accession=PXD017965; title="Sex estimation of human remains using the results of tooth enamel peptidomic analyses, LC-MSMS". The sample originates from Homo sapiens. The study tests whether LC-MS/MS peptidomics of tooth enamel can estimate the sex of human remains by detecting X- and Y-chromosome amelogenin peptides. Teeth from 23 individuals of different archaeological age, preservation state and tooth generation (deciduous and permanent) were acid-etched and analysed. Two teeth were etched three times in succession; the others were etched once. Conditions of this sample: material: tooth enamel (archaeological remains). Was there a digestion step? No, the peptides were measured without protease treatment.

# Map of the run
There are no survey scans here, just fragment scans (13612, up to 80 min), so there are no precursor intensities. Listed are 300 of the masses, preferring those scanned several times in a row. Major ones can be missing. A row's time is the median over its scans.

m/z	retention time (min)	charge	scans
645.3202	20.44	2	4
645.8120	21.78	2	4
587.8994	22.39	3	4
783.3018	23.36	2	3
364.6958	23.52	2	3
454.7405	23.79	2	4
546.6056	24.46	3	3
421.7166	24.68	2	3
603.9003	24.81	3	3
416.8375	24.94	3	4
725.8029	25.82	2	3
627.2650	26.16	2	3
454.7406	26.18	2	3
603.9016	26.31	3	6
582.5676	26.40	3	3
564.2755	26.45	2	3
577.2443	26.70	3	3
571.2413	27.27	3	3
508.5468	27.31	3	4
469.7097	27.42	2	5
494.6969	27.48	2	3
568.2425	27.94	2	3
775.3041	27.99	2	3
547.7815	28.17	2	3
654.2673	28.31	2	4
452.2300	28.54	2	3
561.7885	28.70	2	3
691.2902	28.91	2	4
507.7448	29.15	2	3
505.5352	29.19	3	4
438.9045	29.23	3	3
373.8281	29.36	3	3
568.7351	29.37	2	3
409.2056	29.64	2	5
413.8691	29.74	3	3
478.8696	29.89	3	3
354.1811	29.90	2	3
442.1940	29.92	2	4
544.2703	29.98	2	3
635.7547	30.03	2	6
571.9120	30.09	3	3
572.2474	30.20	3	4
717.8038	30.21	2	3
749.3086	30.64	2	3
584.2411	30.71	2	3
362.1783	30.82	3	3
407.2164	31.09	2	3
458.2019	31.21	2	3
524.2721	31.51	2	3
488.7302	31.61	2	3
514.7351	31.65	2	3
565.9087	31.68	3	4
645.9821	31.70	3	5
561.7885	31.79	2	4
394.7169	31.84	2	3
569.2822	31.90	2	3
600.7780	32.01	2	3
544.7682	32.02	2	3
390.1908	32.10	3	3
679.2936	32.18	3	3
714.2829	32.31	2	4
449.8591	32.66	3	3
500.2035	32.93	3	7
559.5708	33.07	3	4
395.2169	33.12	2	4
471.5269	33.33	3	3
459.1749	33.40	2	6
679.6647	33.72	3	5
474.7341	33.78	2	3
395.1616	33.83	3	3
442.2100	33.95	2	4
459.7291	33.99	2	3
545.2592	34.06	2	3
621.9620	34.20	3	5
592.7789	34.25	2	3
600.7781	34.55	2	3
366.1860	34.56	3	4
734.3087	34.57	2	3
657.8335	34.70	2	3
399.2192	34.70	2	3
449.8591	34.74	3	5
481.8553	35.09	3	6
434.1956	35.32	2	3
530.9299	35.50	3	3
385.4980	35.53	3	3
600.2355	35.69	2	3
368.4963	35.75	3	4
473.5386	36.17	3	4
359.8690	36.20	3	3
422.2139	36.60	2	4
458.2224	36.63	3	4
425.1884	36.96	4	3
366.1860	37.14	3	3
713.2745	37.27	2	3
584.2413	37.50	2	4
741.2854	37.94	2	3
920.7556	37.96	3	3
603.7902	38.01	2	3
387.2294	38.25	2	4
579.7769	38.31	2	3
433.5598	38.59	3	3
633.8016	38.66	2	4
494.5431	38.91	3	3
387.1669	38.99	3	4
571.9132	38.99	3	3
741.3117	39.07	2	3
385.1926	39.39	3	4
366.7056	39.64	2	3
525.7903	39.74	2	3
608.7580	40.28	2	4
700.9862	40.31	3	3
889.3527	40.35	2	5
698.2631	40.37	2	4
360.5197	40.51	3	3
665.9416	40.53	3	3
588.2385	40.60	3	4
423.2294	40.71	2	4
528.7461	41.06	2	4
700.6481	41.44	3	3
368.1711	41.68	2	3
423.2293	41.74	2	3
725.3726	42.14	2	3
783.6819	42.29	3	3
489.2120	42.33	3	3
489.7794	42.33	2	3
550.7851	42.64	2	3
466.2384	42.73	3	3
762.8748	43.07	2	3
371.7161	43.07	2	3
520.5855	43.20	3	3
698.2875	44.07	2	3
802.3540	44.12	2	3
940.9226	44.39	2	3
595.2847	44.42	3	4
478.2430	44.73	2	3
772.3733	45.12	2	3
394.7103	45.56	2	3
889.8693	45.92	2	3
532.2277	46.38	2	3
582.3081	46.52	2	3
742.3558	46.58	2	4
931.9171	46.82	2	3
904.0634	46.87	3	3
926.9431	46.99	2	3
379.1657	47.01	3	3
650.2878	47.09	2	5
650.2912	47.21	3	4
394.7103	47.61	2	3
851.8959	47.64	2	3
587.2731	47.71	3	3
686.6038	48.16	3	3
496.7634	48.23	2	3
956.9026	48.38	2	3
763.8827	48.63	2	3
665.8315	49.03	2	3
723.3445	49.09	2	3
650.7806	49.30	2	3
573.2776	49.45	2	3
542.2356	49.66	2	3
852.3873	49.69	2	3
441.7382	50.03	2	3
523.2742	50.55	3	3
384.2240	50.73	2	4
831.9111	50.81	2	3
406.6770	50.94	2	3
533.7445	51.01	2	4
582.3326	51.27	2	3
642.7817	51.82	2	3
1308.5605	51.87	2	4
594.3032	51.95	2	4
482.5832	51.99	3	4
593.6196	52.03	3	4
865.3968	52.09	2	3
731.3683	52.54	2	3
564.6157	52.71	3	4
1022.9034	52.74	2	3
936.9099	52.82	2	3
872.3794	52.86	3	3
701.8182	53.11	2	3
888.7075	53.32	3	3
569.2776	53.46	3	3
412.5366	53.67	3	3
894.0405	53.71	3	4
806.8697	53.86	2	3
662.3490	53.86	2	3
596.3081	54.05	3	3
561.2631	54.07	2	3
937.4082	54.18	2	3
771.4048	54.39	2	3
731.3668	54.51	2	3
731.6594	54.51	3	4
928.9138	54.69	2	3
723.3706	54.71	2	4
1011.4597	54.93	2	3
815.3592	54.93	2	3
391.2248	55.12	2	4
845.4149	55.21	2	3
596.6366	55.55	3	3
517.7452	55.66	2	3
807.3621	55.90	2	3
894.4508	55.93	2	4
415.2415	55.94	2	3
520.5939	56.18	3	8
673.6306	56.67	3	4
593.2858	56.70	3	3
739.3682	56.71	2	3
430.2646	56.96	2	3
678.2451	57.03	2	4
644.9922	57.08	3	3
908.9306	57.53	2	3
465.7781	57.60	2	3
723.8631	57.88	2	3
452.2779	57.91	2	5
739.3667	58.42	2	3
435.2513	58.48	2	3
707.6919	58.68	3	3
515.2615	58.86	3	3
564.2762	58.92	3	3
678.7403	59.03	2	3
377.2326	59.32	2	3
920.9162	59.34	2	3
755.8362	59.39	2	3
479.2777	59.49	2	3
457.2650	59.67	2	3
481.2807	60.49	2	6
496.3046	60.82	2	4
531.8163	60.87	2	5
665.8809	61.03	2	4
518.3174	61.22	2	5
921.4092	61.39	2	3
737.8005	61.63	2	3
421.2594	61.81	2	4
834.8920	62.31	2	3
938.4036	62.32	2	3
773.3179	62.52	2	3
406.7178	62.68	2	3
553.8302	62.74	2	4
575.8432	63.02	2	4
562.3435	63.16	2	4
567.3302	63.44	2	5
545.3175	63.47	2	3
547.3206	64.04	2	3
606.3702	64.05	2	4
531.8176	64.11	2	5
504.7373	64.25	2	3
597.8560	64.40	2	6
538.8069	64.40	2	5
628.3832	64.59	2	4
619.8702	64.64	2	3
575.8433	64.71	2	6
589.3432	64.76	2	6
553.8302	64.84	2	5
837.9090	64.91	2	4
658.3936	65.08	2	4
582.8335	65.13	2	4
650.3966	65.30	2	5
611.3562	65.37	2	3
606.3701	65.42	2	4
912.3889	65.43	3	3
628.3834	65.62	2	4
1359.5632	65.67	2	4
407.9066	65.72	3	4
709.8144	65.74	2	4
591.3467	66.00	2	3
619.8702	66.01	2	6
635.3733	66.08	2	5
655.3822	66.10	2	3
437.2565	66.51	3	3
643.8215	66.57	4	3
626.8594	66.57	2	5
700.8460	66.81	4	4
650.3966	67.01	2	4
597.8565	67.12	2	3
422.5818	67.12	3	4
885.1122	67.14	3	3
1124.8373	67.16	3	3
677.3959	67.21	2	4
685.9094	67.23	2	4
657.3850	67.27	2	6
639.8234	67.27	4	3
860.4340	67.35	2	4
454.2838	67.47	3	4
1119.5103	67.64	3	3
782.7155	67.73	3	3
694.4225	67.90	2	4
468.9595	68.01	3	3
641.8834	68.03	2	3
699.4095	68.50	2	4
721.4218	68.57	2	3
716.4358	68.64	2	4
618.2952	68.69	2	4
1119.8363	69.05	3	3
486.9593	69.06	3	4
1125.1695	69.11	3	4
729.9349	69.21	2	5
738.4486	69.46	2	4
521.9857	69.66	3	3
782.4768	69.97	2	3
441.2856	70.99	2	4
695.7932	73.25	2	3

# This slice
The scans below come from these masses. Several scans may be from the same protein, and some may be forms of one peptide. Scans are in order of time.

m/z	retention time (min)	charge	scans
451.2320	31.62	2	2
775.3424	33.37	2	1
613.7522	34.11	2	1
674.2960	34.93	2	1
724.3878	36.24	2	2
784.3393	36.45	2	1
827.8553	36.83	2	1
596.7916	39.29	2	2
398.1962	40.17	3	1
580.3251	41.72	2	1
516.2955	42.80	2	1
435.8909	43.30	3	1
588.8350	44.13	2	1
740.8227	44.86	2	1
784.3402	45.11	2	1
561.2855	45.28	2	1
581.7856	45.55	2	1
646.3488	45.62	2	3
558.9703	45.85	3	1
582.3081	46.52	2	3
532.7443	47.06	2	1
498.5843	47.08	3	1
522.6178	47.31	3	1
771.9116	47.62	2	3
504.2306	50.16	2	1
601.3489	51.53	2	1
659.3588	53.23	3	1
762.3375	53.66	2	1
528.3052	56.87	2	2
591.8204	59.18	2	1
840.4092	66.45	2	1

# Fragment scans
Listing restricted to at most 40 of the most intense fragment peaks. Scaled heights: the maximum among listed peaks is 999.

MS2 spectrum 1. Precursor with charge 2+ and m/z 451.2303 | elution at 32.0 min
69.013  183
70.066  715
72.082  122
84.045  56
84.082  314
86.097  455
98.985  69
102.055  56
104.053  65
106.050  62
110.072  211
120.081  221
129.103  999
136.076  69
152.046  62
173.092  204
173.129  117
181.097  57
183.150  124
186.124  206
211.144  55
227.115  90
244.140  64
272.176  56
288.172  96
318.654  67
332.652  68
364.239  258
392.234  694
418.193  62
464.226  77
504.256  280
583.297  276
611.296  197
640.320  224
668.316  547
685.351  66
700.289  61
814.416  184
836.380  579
Top hit: SRYGFGKS - 99%
What each peak is: 106.05 -> y1 | 814.42 -> y7 | 244.14 -> b2 | 464.23 -> b4 | 611.30 -> b5 | 668.32 -> b6 | 227.12 -> b2-NH3 | 583.30 -> a5 | 640.32 -> a6 | 84.08 -> imm K-NH3 | 120.08 -> imm F | 136.08 -> imm Y

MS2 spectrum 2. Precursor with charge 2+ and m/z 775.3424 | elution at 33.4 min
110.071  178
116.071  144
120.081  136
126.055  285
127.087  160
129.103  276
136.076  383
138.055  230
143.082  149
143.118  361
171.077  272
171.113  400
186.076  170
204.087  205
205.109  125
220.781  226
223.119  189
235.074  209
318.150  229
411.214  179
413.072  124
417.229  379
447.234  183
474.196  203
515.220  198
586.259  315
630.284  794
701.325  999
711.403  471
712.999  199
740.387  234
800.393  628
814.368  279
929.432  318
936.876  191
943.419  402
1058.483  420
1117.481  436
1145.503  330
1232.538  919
Top hit: GIM[Oxidation]SSEEVAGGREDP - 99%
What each peak is: 116.07 -> y1 | 630.28 -> y6 | 701.33 -> y7 | 800.39 -> y8 | 929.43 -> y9 | 1058.48 -> y10 | 1145.50 -> y11 | 1232.54 -> y12 | 171.11 -> b2 | 318.15 -> b3 | 474.20 -> b5-H2O | 143.12 -> a2 | 235.07 -> int. M[Oxidation]S

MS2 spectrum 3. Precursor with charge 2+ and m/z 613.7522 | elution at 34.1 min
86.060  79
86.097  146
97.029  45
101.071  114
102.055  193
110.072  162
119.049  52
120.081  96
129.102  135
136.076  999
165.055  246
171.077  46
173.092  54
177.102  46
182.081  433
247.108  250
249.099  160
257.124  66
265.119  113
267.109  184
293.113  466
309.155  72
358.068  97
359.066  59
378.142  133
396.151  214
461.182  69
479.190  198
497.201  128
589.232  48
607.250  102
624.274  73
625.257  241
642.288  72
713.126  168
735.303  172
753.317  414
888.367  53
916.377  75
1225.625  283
Top hit: EHETQQYEY - 99%
What each peak is: 182.08 -> y1 | 267.11 -> b2 | 396.15 -> b3 | 497.20 -> b4 | 625.26 -> b5 | 753.32 -> b6 | 916.38 -> b7 | 293.11 -> y2-H2O | 378.14 -> b3-H2O | 479.19 -> b4-H2O | 607.25 -> b5-H2O | 735.30 -> b6-H2O | 102.06 -> a1 | 257.12 -> int. QQ | 101.07 -> imm Q | 110.07 -> imm H | 136.08 -> imm Y

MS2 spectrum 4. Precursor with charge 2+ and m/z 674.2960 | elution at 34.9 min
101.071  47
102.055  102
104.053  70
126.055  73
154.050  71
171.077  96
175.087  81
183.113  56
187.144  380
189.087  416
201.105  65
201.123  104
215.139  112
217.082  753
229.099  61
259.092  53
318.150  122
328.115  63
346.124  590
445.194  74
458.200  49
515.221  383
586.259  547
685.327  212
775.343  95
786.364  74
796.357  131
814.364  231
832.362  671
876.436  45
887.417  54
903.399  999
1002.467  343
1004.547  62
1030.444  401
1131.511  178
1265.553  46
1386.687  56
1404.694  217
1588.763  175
Top hit: SEEVAGGREDPMA - 99%
What each peak is: 318.15 -> y3 | 775.34 -> y7 | 832.36 -> y8 | 903.40 -> y9 | 1002.47 -> y10 | 1131.51 -> y11 | 217.08 -> b2 | 346.12 -> b3 | 445.19 -> b4 | 1030.44 -> b10 | 328.12 -> b3-H2O | 189.09 -> a2 | 201.11 -> int. PM-CO | 229.10 -> int. PM | 259.09 -> int. EE | 458.20 -> int. GRED | 102.06 -> imm E | 104.05 -> imm M

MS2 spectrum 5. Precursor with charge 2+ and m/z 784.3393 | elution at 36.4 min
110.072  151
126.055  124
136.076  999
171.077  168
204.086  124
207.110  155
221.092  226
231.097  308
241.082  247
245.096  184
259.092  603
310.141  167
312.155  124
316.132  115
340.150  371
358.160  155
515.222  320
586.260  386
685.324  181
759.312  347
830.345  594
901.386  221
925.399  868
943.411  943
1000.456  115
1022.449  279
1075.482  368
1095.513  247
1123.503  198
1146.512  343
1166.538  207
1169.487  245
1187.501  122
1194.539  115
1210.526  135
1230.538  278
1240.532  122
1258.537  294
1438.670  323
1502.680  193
Top hit: EEVAGGREDPM[Oxidation]AYGA - 90%
What each peak is: 310.14 -> y3 | 1210.53 -> y12 | 259.09 -> b2 | 358.16 -> b3 | 943.41 -> b9 | 1187.50 -> b11 | 1258.54 -> b12 | 1075.48 -> y11-CH4SO | 1146.51 -> y12-CH4SO | 241.08 -> b2-H2O | 340.15 -> b3-H2O | 925.40 -> b9-H2O | 1022.45 -> b10-H2O | 1123.50 -> b11-CH4SO | 1169.49 -> b11-H2O | 1194.54 -> b12-CH4SO | 1240.53 -> b12-H2O | 231.10 -> a2 | 1230.54 -> a12 | 221.09 -> int. YG | 245.10 -> int. PM[Oxidation] | 316.13 -> int. PM[Oxidation]A | 136.08 -> imm Y

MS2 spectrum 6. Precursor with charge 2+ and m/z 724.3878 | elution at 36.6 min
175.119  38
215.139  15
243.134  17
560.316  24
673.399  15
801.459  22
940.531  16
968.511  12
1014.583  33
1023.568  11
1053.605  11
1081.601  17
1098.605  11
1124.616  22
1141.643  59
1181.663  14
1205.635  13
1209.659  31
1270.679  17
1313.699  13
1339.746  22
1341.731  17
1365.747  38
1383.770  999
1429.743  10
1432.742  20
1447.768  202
Top hit: LETM[Oxidation]RQLGSLQR - 90%
What each peak is: 175.12 -> y1 | 560.32 -> y5 | 673.40 -> y6 | 801.46 -> y7 | 1205.64 -> y10 | 243.13 -> b2 | 940.53 -> y8-NH3 | 1141.64 -> y10-CH4SO | 1270.68 -> y11-CH4SO | 968.51 -> b9-CH4SO | 1081.60 -> b10-CH4SO | 1209.66 -> b11-CH4SO | 215.14 -> a2 | 1447.77 -> p

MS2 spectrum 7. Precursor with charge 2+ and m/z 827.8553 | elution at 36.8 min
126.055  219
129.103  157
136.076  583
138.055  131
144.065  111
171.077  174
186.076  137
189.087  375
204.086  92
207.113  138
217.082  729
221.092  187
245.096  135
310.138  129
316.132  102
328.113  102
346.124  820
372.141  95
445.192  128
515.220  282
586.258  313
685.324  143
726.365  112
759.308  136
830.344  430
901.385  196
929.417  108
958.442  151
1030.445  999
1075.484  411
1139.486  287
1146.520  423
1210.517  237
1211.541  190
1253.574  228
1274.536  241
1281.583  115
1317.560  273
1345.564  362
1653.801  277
Compared with scan 5, this peptide measures about 87.03 Da heavier. Shared peaks include scan 5's y3 and y12. Shifted by that mass: that scan's b2 to 346.12 (b3 here), b3 to 445.19 (b4 here), b9 to 1030.45 (b10 here), b11 to 1274.54 (b12 here), b12 to 1345.56 (b13 here).
Top hit: SEEVAGGREDPM[Oxidation]AYGA - 90%
What each peak is: 310.14 -> y3 | 1139.49 -> y11 | 1210.52 -> y12 | 217.08 -> b2 | 346.12 -> b3 | 445.19 -> b4 | 1030.45 -> b10 | 1274.54 -> b12 | 1345.56 -> b13 | 1075.48 -> y11-CH4SO | 1146.52 -> y12-CH4SO | 328.11 -> b3-H2O | 189.09 -> a2 | 221.09 -> int. YG | 245.10 -> int. PM[Oxidation] | 316.13 -> int. PM[Oxidation]A | 136.08 -> imm Y

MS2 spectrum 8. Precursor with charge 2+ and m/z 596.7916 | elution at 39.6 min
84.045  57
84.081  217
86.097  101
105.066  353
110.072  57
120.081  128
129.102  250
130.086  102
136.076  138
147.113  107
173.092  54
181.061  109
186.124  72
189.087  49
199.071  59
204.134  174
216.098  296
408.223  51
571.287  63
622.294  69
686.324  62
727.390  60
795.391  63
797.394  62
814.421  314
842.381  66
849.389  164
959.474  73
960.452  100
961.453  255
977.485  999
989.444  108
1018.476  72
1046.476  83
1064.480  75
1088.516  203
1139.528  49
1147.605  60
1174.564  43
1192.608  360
Top hit: SQYSRYGFGK - 99%
What each peak is: 147.11 -> y1 | 204.13 -> y2 | 408.22 -> y4 | 571.29 -> y5 | 727.39 -> y6 | 814.42 -> y7 | 977.49 -> y8 | 216.10 -> b2 | 622.29 -> b5 | 842.38 -> b7 | 989.44 -> b8 | 1046.48 -> b9 | 129.10 -> y1-H2O | 130.09 -> y1-NH3 | 186.12 -> y2-H2O | 797.39 -> y7-NH3 | 959.47 -> y8-H2O | 960.45 -> y8-NH3 | 1088.52 -> y9-NH3 | 199.07 -> b2-NH3 | 961.45 -> a8 | 1018.48 -> a9 | 84.05 -> imm Q-NH3 | 84.08 -> imm K-NH3 | 120.08 -> imm F | 136.08 -> imm Y

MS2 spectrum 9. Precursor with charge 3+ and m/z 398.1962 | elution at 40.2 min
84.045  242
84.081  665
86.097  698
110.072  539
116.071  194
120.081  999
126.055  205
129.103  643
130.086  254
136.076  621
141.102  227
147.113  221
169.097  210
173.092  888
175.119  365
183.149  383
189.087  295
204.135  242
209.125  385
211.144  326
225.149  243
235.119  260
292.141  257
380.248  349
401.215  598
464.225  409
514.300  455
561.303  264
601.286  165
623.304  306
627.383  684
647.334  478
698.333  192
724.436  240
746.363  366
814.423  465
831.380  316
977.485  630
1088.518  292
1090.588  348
The same neutral mass as scan 8, at another charge. The peaks in common include that scan's y1, y2, y7 and y8.
Top hit: SQYSRYGFGK - 90%
What each peak is: 147.11 -> y1 | 204.14 -> y2 | 814.42 -> y7 | 977.49 -> y8 | 129.10 -> y1-H2O | 130.09 -> y1-NH3 | 1088.52 -> y9-NH3 | 464.23 -> int. SRYG | 84.05 -> imm Q-NH3 | 84.08 -> imm K-NH3 | 120.08 -> imm F | 136.08 -> imm Y

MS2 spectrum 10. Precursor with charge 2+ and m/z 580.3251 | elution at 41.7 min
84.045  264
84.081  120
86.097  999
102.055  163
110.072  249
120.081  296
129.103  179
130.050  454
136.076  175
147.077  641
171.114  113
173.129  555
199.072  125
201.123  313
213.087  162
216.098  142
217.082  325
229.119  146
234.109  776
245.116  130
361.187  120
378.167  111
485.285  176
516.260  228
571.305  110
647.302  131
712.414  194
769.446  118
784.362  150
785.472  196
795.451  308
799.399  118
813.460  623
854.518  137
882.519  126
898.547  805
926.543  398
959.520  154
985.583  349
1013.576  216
Top hit: SLQRLNTLSQ - 99%
What each peak is: 147.08 -> y1 | 234.11 -> y2 | 959.52 -> y8 | 201.12 -> b2 | 485.29 -> b4 | 712.41 -> b6 | 813.46 -> b7 | 926.54 -> b8 | 1013.58 -> b9 | 130.05 -> y1-NH3 | 216.10 -> y2-H2O | 217.08 -> y2-NH3 | 795.45 -> b7-H2O | 173.13 -> a2 | 898.55 -> a8 | 985.58 -> a9 | 84.05 -> imm Q-NH3 | 86.10 -> imm L/I

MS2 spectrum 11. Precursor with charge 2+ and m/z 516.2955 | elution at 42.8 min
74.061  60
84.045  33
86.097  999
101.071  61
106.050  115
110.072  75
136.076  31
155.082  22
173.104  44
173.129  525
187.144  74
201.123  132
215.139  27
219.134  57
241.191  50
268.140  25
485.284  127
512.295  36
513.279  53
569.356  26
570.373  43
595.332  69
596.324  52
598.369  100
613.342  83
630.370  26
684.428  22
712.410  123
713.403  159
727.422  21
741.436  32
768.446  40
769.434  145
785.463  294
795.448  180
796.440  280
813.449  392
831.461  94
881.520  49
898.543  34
Against scan 10, the neutral mass is about 128.06 Da lighter. The peaks in common include that scan's b2, b4, b6 and b7. Moved by the same mass: scan 10's y2 to 106.05 (y1 here), y8 to 831.46 (y7 here).
Top hit: SLQRLNTLS - 99%
What each peak is: 106.05 -> y1 | 219.13 -> y2 | 831.46 -> y7 | 201.12 -> b2 | 485.28 -> b4 | 598.37 -> b5 | 712.41 -> b6 | 813.45 -> b7 | 795.45 -> b7-H2O | 173.13 -> a2 | 570.37 -> a5 | 785.46 -> a7 | 187.14 -> int. TL-CO | 215.14 -> int. TL | 512.30 -> int. QRLN | 74.06 -> imm T | 84.05 -> imm Q-NH3 | 86.10 -> imm L/I | 101.07 -> imm Q

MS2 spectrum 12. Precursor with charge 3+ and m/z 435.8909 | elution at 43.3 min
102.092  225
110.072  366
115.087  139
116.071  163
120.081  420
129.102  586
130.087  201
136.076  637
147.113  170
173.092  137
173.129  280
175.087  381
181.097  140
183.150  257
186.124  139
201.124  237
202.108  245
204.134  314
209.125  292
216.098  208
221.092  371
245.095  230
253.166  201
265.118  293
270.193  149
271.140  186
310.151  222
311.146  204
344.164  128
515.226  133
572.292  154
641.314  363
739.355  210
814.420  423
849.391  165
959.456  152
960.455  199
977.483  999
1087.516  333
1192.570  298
Relative to scan 8, the neutral mass is about 113.08 Da heavier. The peaks in common include that scan's y1, y2, y7 and y8.
Top hit: LSQYSRYGFGK - 99%
What each peak is: 147.11 -> y1 | 204.13 -> y2 | 814.42 -> y7 | 977.48 -> y8 | 1192.57 -> y10 | 201.12 -> b2 | 129.10 -> y1-H2O | 130.09 -> y1-NH3 | 186.12 -> y2-H2O | 960.46 -> y8-NH3 | 173.13 -> a2 | 216.10 -> int. SQ | 221.09 -> int. YG | 120.08 -> imm F | 136.08 -> imm Y

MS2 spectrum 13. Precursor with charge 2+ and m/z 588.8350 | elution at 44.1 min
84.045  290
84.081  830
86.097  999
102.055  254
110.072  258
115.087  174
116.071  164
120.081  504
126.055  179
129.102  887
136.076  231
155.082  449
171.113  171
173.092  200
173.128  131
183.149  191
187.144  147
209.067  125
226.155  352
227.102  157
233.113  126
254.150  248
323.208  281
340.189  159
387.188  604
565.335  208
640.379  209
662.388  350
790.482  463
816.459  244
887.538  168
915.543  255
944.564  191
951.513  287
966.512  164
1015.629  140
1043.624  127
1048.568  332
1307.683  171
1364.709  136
Top hit: KPPKPELPGVD - 99%
What each peak is: 233.11 -> y2 | 387.19 -> y4 | 951.51 -> y9 | 1048.57 -> y10 | 226.16 -> b2 | 323.21 -> b3 | 790.48 -> b7 | 887.54 -> b8 | 944.56 -> b9 | 1043.62 -> b10 | 1015.63 -> a10 | 254.15 -> int. PGV | 340.19 -> int. PEL | 565.34 -> int. PKPEL | 662.39 -> int. PPKPEL | 84.05 -> imm E-H2O | 84.08 -> imm K-NH3 | 86.10 -> imm L/I | 102.06 -> imm E

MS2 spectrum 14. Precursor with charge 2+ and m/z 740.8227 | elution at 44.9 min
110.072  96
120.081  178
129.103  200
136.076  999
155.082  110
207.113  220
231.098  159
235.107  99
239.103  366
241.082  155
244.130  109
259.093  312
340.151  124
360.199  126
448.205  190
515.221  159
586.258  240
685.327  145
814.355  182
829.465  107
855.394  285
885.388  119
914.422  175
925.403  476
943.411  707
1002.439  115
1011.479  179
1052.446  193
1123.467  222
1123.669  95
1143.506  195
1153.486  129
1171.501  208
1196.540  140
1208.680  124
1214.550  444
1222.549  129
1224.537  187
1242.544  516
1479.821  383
Compared with scan 5, the neutral mass is about 87.03 Da lighter. The peaks in common include scan 5's b2 and b9. Shifted by that mass: that scan's b12 to 1171.50 (b11 here).
Top hit: EEVAGGREDPMAYG - 90%
What each peak is: 239.10 -> y2 | 1052.45 -> y10 | 1222.55 -> y12 | 259.09 -> b2 | 943.41 -> b9 | 1171.50 -> b11 | 586.26 -> b11++ | 1242.54 -> b12 | 241.08 -> b2-H2O | 340.15 -> b3-H2O | 925.40 -> b9-H2O | 1153.49 -> b11-H2O | 1224.54 -> b12-H2O | 231.10 -> a2 | 1143.51 -> a11 | 1214.55 -> a12 | 207.11 -> int. AY-CO | 235.11 -> int. AY | 136.08 -> imm Y

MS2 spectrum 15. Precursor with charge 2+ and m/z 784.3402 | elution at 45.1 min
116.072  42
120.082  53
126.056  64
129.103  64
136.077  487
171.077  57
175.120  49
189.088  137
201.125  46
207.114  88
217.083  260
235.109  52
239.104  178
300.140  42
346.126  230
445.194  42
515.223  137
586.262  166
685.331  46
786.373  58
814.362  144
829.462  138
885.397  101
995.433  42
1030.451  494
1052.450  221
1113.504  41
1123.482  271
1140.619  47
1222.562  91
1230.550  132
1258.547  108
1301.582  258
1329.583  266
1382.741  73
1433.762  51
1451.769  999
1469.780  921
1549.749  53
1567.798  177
Compared with scan 14, the neutral mass is about 87.03 Da heavier. The peaks in common include that scan's y2, y10 and y12. Shifted by that mass: that scan's b2 to 346.13 (b3 here), b9 to 1030.45 (b10 here), b11 to 1258.55 (b12 here), b12 to 1329.58 (b13 here).
Top hit: SEEVAGGREDPMAYG - 99%
What each peak is: 239.10 -> y2 | 995.43 -> y9 | 1052.45 -> y10 | 1123.48 -> y11 | 1222.56 -> y12 | 217.08 -> b2 | 346.13 -> b3 | 445.19 -> b4 | 786.37 -> b8 | 1030.45 -> b10 | 1258.55 -> b12 | 1329.58 -> b13 | 189.09 -> a2 | 1230.55 -> a12 | 1301.58 -> a13 | 207.11 -> int. AY-CO | 235.11 -> int. AY | 300.14 -> int. PMA | 136.08 -> imm Y

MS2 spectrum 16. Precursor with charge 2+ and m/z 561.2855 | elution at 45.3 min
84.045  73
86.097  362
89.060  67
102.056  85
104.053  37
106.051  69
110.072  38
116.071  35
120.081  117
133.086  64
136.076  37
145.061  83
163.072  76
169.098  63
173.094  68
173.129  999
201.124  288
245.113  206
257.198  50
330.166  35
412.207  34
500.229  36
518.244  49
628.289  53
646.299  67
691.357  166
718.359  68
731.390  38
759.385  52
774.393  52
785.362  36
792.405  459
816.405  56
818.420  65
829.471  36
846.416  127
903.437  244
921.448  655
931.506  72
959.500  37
Top hit: SLETMRQLGS - 99%
What each peak is: 106.05 -> y1 | 163.07 -> y2 | 691.36 -> y6 | 792.41 -> y7 | 921.45 -> y8 | 201.12 -> b2 | 330.17 -> b3 | 718.36 -> b6 | 846.42 -> b7 | 959.50 -> b8 | 145.06 -> y2-H2O | 774.39 -> y7-H2O | 903.44 -> y8-H2O | 173.13 -> a2 | 818.42 -> a7 | 931.51 -> a8 | 518.24 -> int. ETMR | 84.05 -> imm E-H2O | 86.10 -> imm L/I | 102.06 -> imm E | 104.05 -> imm M

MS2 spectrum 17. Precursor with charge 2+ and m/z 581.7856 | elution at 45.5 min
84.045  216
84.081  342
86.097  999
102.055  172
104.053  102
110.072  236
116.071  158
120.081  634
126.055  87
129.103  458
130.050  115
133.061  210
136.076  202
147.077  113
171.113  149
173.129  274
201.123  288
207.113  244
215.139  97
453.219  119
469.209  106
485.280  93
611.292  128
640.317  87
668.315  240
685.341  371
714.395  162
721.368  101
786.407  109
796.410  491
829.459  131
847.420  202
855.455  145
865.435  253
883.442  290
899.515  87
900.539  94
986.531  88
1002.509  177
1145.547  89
Top hit: SRYGFGKSFN - 99%
What each peak is: 133.06 -> y1 | 611.29 -> b5 | 668.32 -> b6 | 796.41 -> b7 | 883.44 -> b8 | 865.44 -> b8-H2O | 640.32 -> a6 | 84.08 -> imm K-NH3 | 120.08 -> imm F | 136.08 -> imm Y

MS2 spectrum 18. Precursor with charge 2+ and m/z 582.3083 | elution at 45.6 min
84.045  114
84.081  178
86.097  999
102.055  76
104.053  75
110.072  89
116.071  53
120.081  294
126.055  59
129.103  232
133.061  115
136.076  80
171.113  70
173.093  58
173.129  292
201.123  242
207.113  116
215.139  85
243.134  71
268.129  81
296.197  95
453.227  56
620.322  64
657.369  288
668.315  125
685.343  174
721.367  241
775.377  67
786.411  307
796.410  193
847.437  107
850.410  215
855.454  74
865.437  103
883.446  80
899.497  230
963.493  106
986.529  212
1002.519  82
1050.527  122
Top hit: LSLETM[Oxidation]RQLG - 99%
What each peak is: 620.32 -> y5 | 721.37 -> y6 | 850.41 -> y7 | 963.49 -> y8 | 1050.53 -> y9 | 201.12 -> b2 | 847.44 -> b7 | 171.11 -> y2-H2O | 657.37 -> y6-CH4SO | 786.41 -> y7-CH4SO | 899.50 -> y8-CH4SO | 986.53 -> y9-CH4SO | 296.20 -> b3-H2O | 173.13 -> a2 | 215.14 -> int. LE-CO | 243.13 -> int. LE | 84.05 -> imm E-H2O | 86.10 -> imm L/I | 102.06 -> imm E | 104.05 -> imm M

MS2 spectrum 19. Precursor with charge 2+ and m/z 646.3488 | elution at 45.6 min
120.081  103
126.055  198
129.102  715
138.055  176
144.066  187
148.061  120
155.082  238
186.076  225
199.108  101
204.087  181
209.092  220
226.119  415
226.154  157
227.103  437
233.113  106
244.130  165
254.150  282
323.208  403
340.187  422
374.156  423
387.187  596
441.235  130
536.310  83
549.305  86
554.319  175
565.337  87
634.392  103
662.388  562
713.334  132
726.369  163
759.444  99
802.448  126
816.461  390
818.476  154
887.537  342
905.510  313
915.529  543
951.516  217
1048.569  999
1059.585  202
Compared with scan 13, this peptide measures about 115.03 Da heavier. Recurring here: that scan's y2, y4, y9 and y10. Moved by the same mass: scan 13's b7 to 905.51 (b8 here), b9 to 1059.59 (b10 here).
Top hit: DKPPKPELPGVD - 90%
What each peak is: 233.11 -> y2 | 387.19 -> y4 | 726.37 -> y7 | 951.52 -> y9 | 1048.57 -> y10 | 244.13 -> b2 | 905.51 -> b8 | 1059.59 -> b10 | 226.12 -> b2-H2O | 227.10 -> b2-NH3 | 549.31 -> b5-NH3 | 254.15 -> int. PGV | 323.21 -> int. KPP | 340.19 -> int. PEL | 565.34 -> int. PKPEL | 662.39 -> int. PPKPEL

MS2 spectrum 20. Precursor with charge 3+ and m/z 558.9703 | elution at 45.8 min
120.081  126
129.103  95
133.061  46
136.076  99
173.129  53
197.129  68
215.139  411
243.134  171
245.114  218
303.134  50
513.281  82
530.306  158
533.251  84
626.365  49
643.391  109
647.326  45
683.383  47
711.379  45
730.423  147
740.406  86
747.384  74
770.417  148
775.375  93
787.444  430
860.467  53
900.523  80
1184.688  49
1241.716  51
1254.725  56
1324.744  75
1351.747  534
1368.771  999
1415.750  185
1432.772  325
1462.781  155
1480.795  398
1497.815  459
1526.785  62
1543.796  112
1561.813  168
Relative to scan 6, the neutral mass is about 227.13 Da heavier. Recurring here: scan 6's b2. Shifted by that mass: that scan's y5 to 787.44 (y7 here), y6 to 900.52 (y8 here), y10 to 1432.77 (y12 here).
Top hit: LETM[Oxidation]RQLGSLQRLN - 99%
What each peak is: 133.06 -> y1 | 530.31 -> y4 | 643.39 -> y5 | 730.42 -> y6 | 787.44 -> y7 | 900.52 -> y8 | 1184.69 -> y10 | 1432.77 -> y12 | 1561.81 -> y13 | 243.13 -> b2 | 647.33 -> b5 | 775.38 -> b6 | 513.28 -> y4-NH3 | 626.37 -> y5-NH3 | 770.42 -> y7-NH3 | 1368.77 -> y12-CH4SO | 1415.75 -> y12-NH3 | 1497.82 -> y13-CH4SO | 1543.80 -> y13-H2O | 711.38 -> b6-CH4SO | 215.14 -> a2 | 747.38 -> a6 | 533.25 -> int. TM[Oxidation]RQ

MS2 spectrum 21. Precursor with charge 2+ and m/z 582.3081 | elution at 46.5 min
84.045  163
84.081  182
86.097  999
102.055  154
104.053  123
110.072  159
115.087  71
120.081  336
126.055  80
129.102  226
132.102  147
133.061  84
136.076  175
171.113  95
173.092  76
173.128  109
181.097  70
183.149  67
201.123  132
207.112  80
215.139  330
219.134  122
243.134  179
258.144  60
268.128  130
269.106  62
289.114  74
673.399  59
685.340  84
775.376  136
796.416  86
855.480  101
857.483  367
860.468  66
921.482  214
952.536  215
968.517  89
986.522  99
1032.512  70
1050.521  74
Compared with scan 20, the neutral mass is about 511.29 Da lighter. The peaks in common include scan 20's b2 and b6. Moved by the same mass: that scan's y5 to 132.10 (y1 here), y6 to 219.13 (y2 here), y10 to 673.40 (y6 here), y12 to 921.48 (y8 here), y13 to 1050.52 (y9 here).
Top hit: LETM[Oxidation]RQLGSL - 99%
What each peak is: 132.10 -> y1 | 219.13 -> y2 | 673.40 -> y6 | 921.48 -> y8 | 1050.52 -> y9 | 243.13 -> b2 | 775.38 -> b6 | 1032.51 -> b9 | 201.12 -> y2-H2O | 258.14 -> y3-H2O | 857.48 -> y8-CH4SO | 986.52 -> y9-CH4SO | 968.52 -> b9-CH4SO | 215.14 -> a2 | 171.11 -> int. LG | 84.05 -> imm E-H2O | 86.10 -> imm L/I | 102.06 -> imm E | 104.05 -> imm M

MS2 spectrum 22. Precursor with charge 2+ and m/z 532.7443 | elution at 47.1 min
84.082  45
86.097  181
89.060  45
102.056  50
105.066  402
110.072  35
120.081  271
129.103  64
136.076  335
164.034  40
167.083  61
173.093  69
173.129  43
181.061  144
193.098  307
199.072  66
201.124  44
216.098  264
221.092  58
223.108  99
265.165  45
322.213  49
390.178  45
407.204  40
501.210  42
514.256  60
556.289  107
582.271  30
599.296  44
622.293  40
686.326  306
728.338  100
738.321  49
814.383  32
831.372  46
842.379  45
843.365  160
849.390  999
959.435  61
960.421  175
Compared with scan 8, this peptide measures about 128.09 Da lighter. Shared peaks include that scan's b2, b5 and b7. Shifted by that mass: that scan's y6 to 599.30 (y5 here), y7 to 686.33 (y6 here), y8 to 849.39 (y7 here).
Top hit: SQYSRYGFG - 99%
What each peak is: 223.11 -> y2 | 599.30 -> y5 | 686.33 -> y6 | 849.39 -> y7 | 216.10 -> b2 | 622.29 -> b5 | 842.38 -> b7 | 582.27 -> y5-NH3 | 831.37 -> y7-H2O | 959.44 -> y8-H2O | 960.42 -> y8-NH3 | 199.07 -> b2-NH3 | 814.38 -> a7 | 193.10 -> int. YG-CO | 221.09 -> int. YG | 407.20 -> int. YSR | 120.08 -> imm F | 136.08 -> imm Y

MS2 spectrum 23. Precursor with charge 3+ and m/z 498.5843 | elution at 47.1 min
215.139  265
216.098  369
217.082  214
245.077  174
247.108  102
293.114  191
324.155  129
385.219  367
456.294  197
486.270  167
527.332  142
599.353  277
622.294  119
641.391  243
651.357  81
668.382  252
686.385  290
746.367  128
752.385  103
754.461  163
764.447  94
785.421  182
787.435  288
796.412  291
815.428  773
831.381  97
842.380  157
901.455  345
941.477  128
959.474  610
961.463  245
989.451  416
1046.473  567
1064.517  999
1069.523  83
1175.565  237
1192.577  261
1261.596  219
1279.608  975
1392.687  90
Top hit: TLSQYSRYGFGKS - 90%
What each peak is: 901.46 -> y8 | 1064.52 -> y9 | 1192.58 -> y10 | 1279.61 -> y11 | 1392.69 -> y12 | 215.14 -> b2 | 796.41 -> y7-H2O | 1261.60 -> y11-H2O | 622.29 -> b11-NH3++

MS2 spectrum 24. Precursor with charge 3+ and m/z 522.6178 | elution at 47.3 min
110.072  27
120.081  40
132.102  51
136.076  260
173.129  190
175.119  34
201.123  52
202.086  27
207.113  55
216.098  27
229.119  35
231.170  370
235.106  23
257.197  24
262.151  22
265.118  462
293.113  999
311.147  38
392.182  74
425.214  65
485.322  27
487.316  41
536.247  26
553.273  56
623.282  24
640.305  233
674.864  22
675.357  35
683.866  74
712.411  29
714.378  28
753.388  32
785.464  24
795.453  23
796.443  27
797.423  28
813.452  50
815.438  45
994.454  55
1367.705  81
Against scan 10, the neutral mass is about 406.20 Da heavier. Shared peaks include scan 10's b2, b6 and b7. Shifted by that mass: that scan's y1 to 553.27 (y4 here), y2 to 640.31 (y5 here).
Top hit: SLQRLNTLSQYSR - 99%
What each peak is: 175.12 -> y1 | 262.15 -> y2 | 425.21 -> y3 | 553.27 -> y4 | 640.31 -> y5 | 753.39 -> y6 | 201.12 -> b2 | 712.41 -> b6 | 813.45 -> b7 | 536.25 -> y4-NH3 | 623.28 -> y5-NH3 | 795.45 -> b7-H2O | 173.13 -> a2 | 785.46 -> a7 | 136.08 -> imm Y

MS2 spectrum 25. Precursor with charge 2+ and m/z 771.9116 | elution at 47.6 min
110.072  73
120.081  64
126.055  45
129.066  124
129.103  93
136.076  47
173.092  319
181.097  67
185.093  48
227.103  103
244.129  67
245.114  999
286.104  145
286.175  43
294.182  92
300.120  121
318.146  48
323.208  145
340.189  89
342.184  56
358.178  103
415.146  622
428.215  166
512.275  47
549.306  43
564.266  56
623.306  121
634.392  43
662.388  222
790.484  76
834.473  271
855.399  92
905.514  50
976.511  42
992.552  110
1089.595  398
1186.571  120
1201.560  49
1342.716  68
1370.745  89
Top hit: [Gln->pyro-Glu]-QVAPSDKPPKPELPG - 35%
What each peak is: 173.09 -> y2 | 286.18 -> y3 | 512.28 -> y5 | 834.47 -> y8 | 1370.75 -> b13

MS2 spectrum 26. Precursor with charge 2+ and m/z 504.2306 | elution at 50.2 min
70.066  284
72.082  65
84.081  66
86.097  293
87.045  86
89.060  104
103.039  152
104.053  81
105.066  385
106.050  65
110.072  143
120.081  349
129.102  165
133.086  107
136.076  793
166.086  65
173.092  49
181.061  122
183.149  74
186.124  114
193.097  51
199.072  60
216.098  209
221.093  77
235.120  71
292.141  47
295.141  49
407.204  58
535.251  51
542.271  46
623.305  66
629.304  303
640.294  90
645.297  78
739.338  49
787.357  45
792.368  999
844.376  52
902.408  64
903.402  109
Compared with scan 22, this peptide measures about 57.03 Da lighter. The peaks in common include that scan's b2. Shifted by that mass: that scan's y2 to 166.09 (y1 here), y5 to 542.27 (y4 here), y6 to 629.30 (y5 here), y7 to 792.37 (y6 here).
Top hit: SQYSRYGF - 95%
What each peak is: 166.09 -> y1 | 542.27 -> y4 | 629.30 -> y5 | 792.37 -> y6 | 216.10 -> b2 | 902.41 -> y7-H2O | 903.40 -> y7-NH3 | 199.07 -> b2-NH3 | 193.10 -> int. YG-CO | 221.09 -> int. YG | 407.20 -> int. YSR | 120.08 -> imm F | 136.08 -> imm Y

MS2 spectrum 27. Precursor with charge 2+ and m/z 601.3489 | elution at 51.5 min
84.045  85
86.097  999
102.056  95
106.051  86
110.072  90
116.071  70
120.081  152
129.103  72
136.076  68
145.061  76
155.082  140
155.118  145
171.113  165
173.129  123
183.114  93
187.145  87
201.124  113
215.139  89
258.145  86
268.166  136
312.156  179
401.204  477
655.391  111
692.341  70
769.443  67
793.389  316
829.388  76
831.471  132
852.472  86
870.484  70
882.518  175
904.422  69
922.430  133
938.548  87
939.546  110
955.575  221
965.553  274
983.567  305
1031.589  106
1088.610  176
Compared with scan 11, the neutral mass is about 170.11 Da heavier. Recurring here: that scan's y1 and y7. Moved by the same mass: scan 11's b4 to 655.39 (b6 here), b6 to 882.52 (b8 here), b7 to 983.57 (b9 here).
Top hit: LGSLQRLNTLS - 99%
What each peak is: 106.05 -> y1 | 831.47 -> y7 | 1031.59 -> y9 | 1088.61 -> y10 | 171.11 -> b2 | 258.15 -> b3 | 655.39 -> b6 | 882.52 -> b8 | 983.57 -> b9 | 201.12 -> y2-H2O | 965.55 -> b9-H2O | 955.58 -> a9 | 145.06 -> int. GS | 187.15 -> int. TL-CO | 215.14 -> int. TL | 84.05 -> imm Q-NH3 | 86.10 -> imm L/I

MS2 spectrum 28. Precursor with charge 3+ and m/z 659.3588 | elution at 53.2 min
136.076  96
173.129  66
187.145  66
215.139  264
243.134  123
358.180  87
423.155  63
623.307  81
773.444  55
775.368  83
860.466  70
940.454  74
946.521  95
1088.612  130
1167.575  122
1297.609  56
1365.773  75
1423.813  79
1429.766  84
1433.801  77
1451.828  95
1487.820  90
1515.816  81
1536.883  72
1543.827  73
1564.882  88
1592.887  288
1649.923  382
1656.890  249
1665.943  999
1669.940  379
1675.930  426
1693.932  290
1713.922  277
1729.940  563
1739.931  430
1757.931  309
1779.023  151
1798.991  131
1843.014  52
Compared with scan 20, this peptide measures about 301.17 Da heavier. Shared peaks include scan 20's b2 and b6. Moved by the same mass: scan 20's y7 to 1088.61 (y10 here).
Top hit: LETM[Oxidation]RQLGSLQRLNTLS - 90%
What each peak is: 1088.61 -> y10 | 243.13 -> b2 | 775.37 -> b6 | 1429.77 -> b12 | 1656.89 -> b14 | 1757.93 -> b15 | 1669.94 -> y15-CH4SO | 1798.99 -> y16-CH4SO | 1592.89 -> b14-CH4SO | 1693.93 -> b15-CH4SO | 1739.93 -> b15-H2O | 215.14 -> a2 | 1729.94 -> a15

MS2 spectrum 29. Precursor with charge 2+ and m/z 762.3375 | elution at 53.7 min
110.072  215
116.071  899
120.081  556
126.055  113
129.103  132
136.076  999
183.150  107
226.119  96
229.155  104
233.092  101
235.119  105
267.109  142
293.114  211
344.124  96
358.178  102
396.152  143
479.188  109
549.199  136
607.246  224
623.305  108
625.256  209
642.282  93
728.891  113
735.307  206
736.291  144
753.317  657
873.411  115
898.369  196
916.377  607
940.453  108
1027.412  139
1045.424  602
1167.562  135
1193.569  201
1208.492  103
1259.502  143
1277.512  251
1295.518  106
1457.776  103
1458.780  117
Relative to scan 3, the neutral mass is about 297.17 Da heavier. The peaks in common include scan 3's b2, b3, b5, b6 and b7.
Top hit: EHETQQYEYSLP - 99%
What each peak is: 116.07 -> y1 | 229.16 -> y2 | 267.11 -> b2 | 396.15 -> b3 | 625.26 -> b5 | 753.32 -> b6 | 916.38 -> b7 | 1045.42 -> b8 | 1208.49 -> b9 | 1295.52 -> b10 | 479.19 -> b4-H2O | 607.25 -> b5-H2O | 735.31 -> b6-H2O | 736.29 -> b6-NH3 | 898.37 -> b7-H2O | 1027.41 -> b8-H2O | 1277.51 -> b10-H2O | 293.11 -> int. YE | 110.07 -> imm H | 136.08 -> imm Y

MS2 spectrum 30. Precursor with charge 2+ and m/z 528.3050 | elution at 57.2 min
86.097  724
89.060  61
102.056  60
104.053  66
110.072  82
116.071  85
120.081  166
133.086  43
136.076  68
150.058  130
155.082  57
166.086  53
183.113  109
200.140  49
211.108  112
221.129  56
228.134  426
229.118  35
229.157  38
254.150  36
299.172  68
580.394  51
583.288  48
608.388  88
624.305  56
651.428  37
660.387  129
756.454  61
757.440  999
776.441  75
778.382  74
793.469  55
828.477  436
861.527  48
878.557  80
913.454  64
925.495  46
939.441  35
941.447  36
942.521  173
Top hit: LNAPARLGIM - 99%
What each peak is: 150.06 -> y1 | 660.39 -> y6 | 757.44 -> y7 | 828.48 -> y8 | 942.52 -> y9 | 228.13 -> b2 | 299.17 -> b3 | 793.47 -> b8 | 925.50 -> y9-NH3 | 211.11 -> b2-NH3 | 776.44 -> b8-NH3 | 200.14 -> a2 | 608.39 -> int. PARLGI | 86.10 -> imm L/I | 104.05 -> imm M

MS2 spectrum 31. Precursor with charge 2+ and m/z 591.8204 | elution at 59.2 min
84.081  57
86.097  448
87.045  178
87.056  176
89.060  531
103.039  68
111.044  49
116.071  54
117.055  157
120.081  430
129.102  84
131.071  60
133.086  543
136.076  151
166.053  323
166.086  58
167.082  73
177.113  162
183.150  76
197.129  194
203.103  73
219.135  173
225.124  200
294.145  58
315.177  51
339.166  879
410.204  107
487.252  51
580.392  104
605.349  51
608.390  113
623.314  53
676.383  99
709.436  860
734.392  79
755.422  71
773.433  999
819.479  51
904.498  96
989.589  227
Top hit: [Gln->pyro-Glu]-QLNAPARLGIM[Oxidation] - 99%
What each peak is: 166.05 -> y1 | 605.35 -> y5 | 676.38 -> y6 | 773.43 -> y7 | 225.12 -> b2 | 339.17 -> b3 | 410.20 -> b4 | 734.39 -> b7 | 904.50 -> b9 | 709.44 -> y7-CH4SO | 197.13 -> a2 | 608.39 -> int. PARLGI | 86.10 -> imm L/I | 87.06 -> imm N

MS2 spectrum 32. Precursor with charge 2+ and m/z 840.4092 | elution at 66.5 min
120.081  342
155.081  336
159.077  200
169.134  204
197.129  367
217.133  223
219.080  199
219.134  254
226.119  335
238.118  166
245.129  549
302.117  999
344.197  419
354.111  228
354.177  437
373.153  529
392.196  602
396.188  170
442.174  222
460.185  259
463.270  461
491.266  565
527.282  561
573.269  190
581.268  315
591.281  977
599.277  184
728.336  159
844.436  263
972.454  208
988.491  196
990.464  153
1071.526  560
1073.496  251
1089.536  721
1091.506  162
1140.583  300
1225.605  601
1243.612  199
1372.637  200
Top hit: VPFFPQQSGTPGM[Oxidation]ASL - 98%
What each peak is: 219.13 -> y2 | 591.28 -> y6 | 197.13 -> b2 | 344.20 -> b3 | 491.27 -> b4 | 844.44 -> b7 | 988.49 -> b9 | 1089.54 -> b10 | 1243.61 -> b12 | 527.28 -> y6-CH4SO | 573.27 -> y6-H2O | 1071.53 -> b10-H2O | 1225.61 -> b12-H2O | 1372.64 -> b13-H2O | 169.13 -> a2 | 463.27 -> a4 | 155.08 -> int. PG | 159.08 -> int. GT | 217.13 -> int. PF-CO | 219.08 -> int. M[Oxidation]A | 226.12 -> int. PQ | 245.13 -> int. PF | 302.12 -> int. PGM[Oxidation] | 354.18 -> int. PQQ | 373.15 -> int. PGM[Oxidation]A | 392.20 -> int. PFF | 460.19 -> int. PGM[Oxidation]AS | 599.28 -> int. PQQSGT | 120.08 -> imm F

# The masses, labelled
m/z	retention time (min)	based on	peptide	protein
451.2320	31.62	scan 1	SRYGFGKS	AMBN
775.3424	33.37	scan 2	GIM[Oxidation]SSEEVAGGREDP	AMBN
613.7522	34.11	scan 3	EHETQQYEY	AMBN
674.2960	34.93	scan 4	SEEVAGGREDPMA	AMBN
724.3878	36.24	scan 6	LETM[Oxidation]RQLGSLQR	AMBN
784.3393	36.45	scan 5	EEVAGGREDPM[Oxidation]AYGA	AMBN
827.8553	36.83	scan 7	SEEVAGGREDPM[Oxidation]AYGA	AMBN
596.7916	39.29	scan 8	SQYSRYGFGK	AMBN
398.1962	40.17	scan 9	SQYSRYGFGK	AMBN
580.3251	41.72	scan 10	SLQRLNTLSQ	AMBN
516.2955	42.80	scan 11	SLQRLNTLS	AMBN
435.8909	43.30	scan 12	LSQYSRYGFGK	AMBN
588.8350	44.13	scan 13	KPPKPELPGVD	AMBN
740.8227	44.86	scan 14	EEVAGGREDPMAYG	AMBN
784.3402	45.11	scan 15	SEEVAGGREDPMAYG	AMBN
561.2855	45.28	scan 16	SLETMRQLGS	AMBN
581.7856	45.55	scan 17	SRYGFGKSFN	AMBN
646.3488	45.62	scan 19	DKPPKPELPGVD	AMBN
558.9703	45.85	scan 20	LETM[Oxidation]RQLGSLQRLN	AMBN
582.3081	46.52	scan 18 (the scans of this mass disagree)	LSLETM[Oxidation]RQLG	AMBN
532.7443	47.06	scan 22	SQYSRYGFG	AMBN
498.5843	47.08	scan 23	TLSQYSRYGFGKS	AMBN
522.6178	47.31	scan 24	SLQRLNTLSQYSR	AMBN
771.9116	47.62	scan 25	[Gln->pyro-Glu]-QVAPSDKPPKPELPG (only a guess)	AMBN, if the peptide is right
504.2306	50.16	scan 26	SQYSRYGF	AMBN
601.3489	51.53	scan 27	LGSLQRLNTLS	AMBN
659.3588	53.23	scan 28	LETM[Oxidation]RQLGSLQRLNTLS	AMBN
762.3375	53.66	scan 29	EHETQQYEYSLP	AMBN
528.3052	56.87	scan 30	LNAPARLGIM	AMBN
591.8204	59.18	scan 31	[Gln->pyro-Glu]-QLNAPARLGIM[Oxidation]	AMBN
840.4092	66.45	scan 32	VPFFPQQSGTPGM[Oxidation]ASL	AMBN

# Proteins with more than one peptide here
- Scans 1, 2, 3, 4, 5, 6, 7, 8, 9, 10, 11, 12, 13, 14, 15, 16, 17, 18, 19, 20, 21, 22, 23, 24, 26, 27, 28, 29, 30, 31 and 32: 30 peptides of Ameloblastin (AMBN, Q9NP70). These scans cover residues 27-72, 93-104, 171-182 and 250-277 of its 447 residues. Scan 25 may belong here too.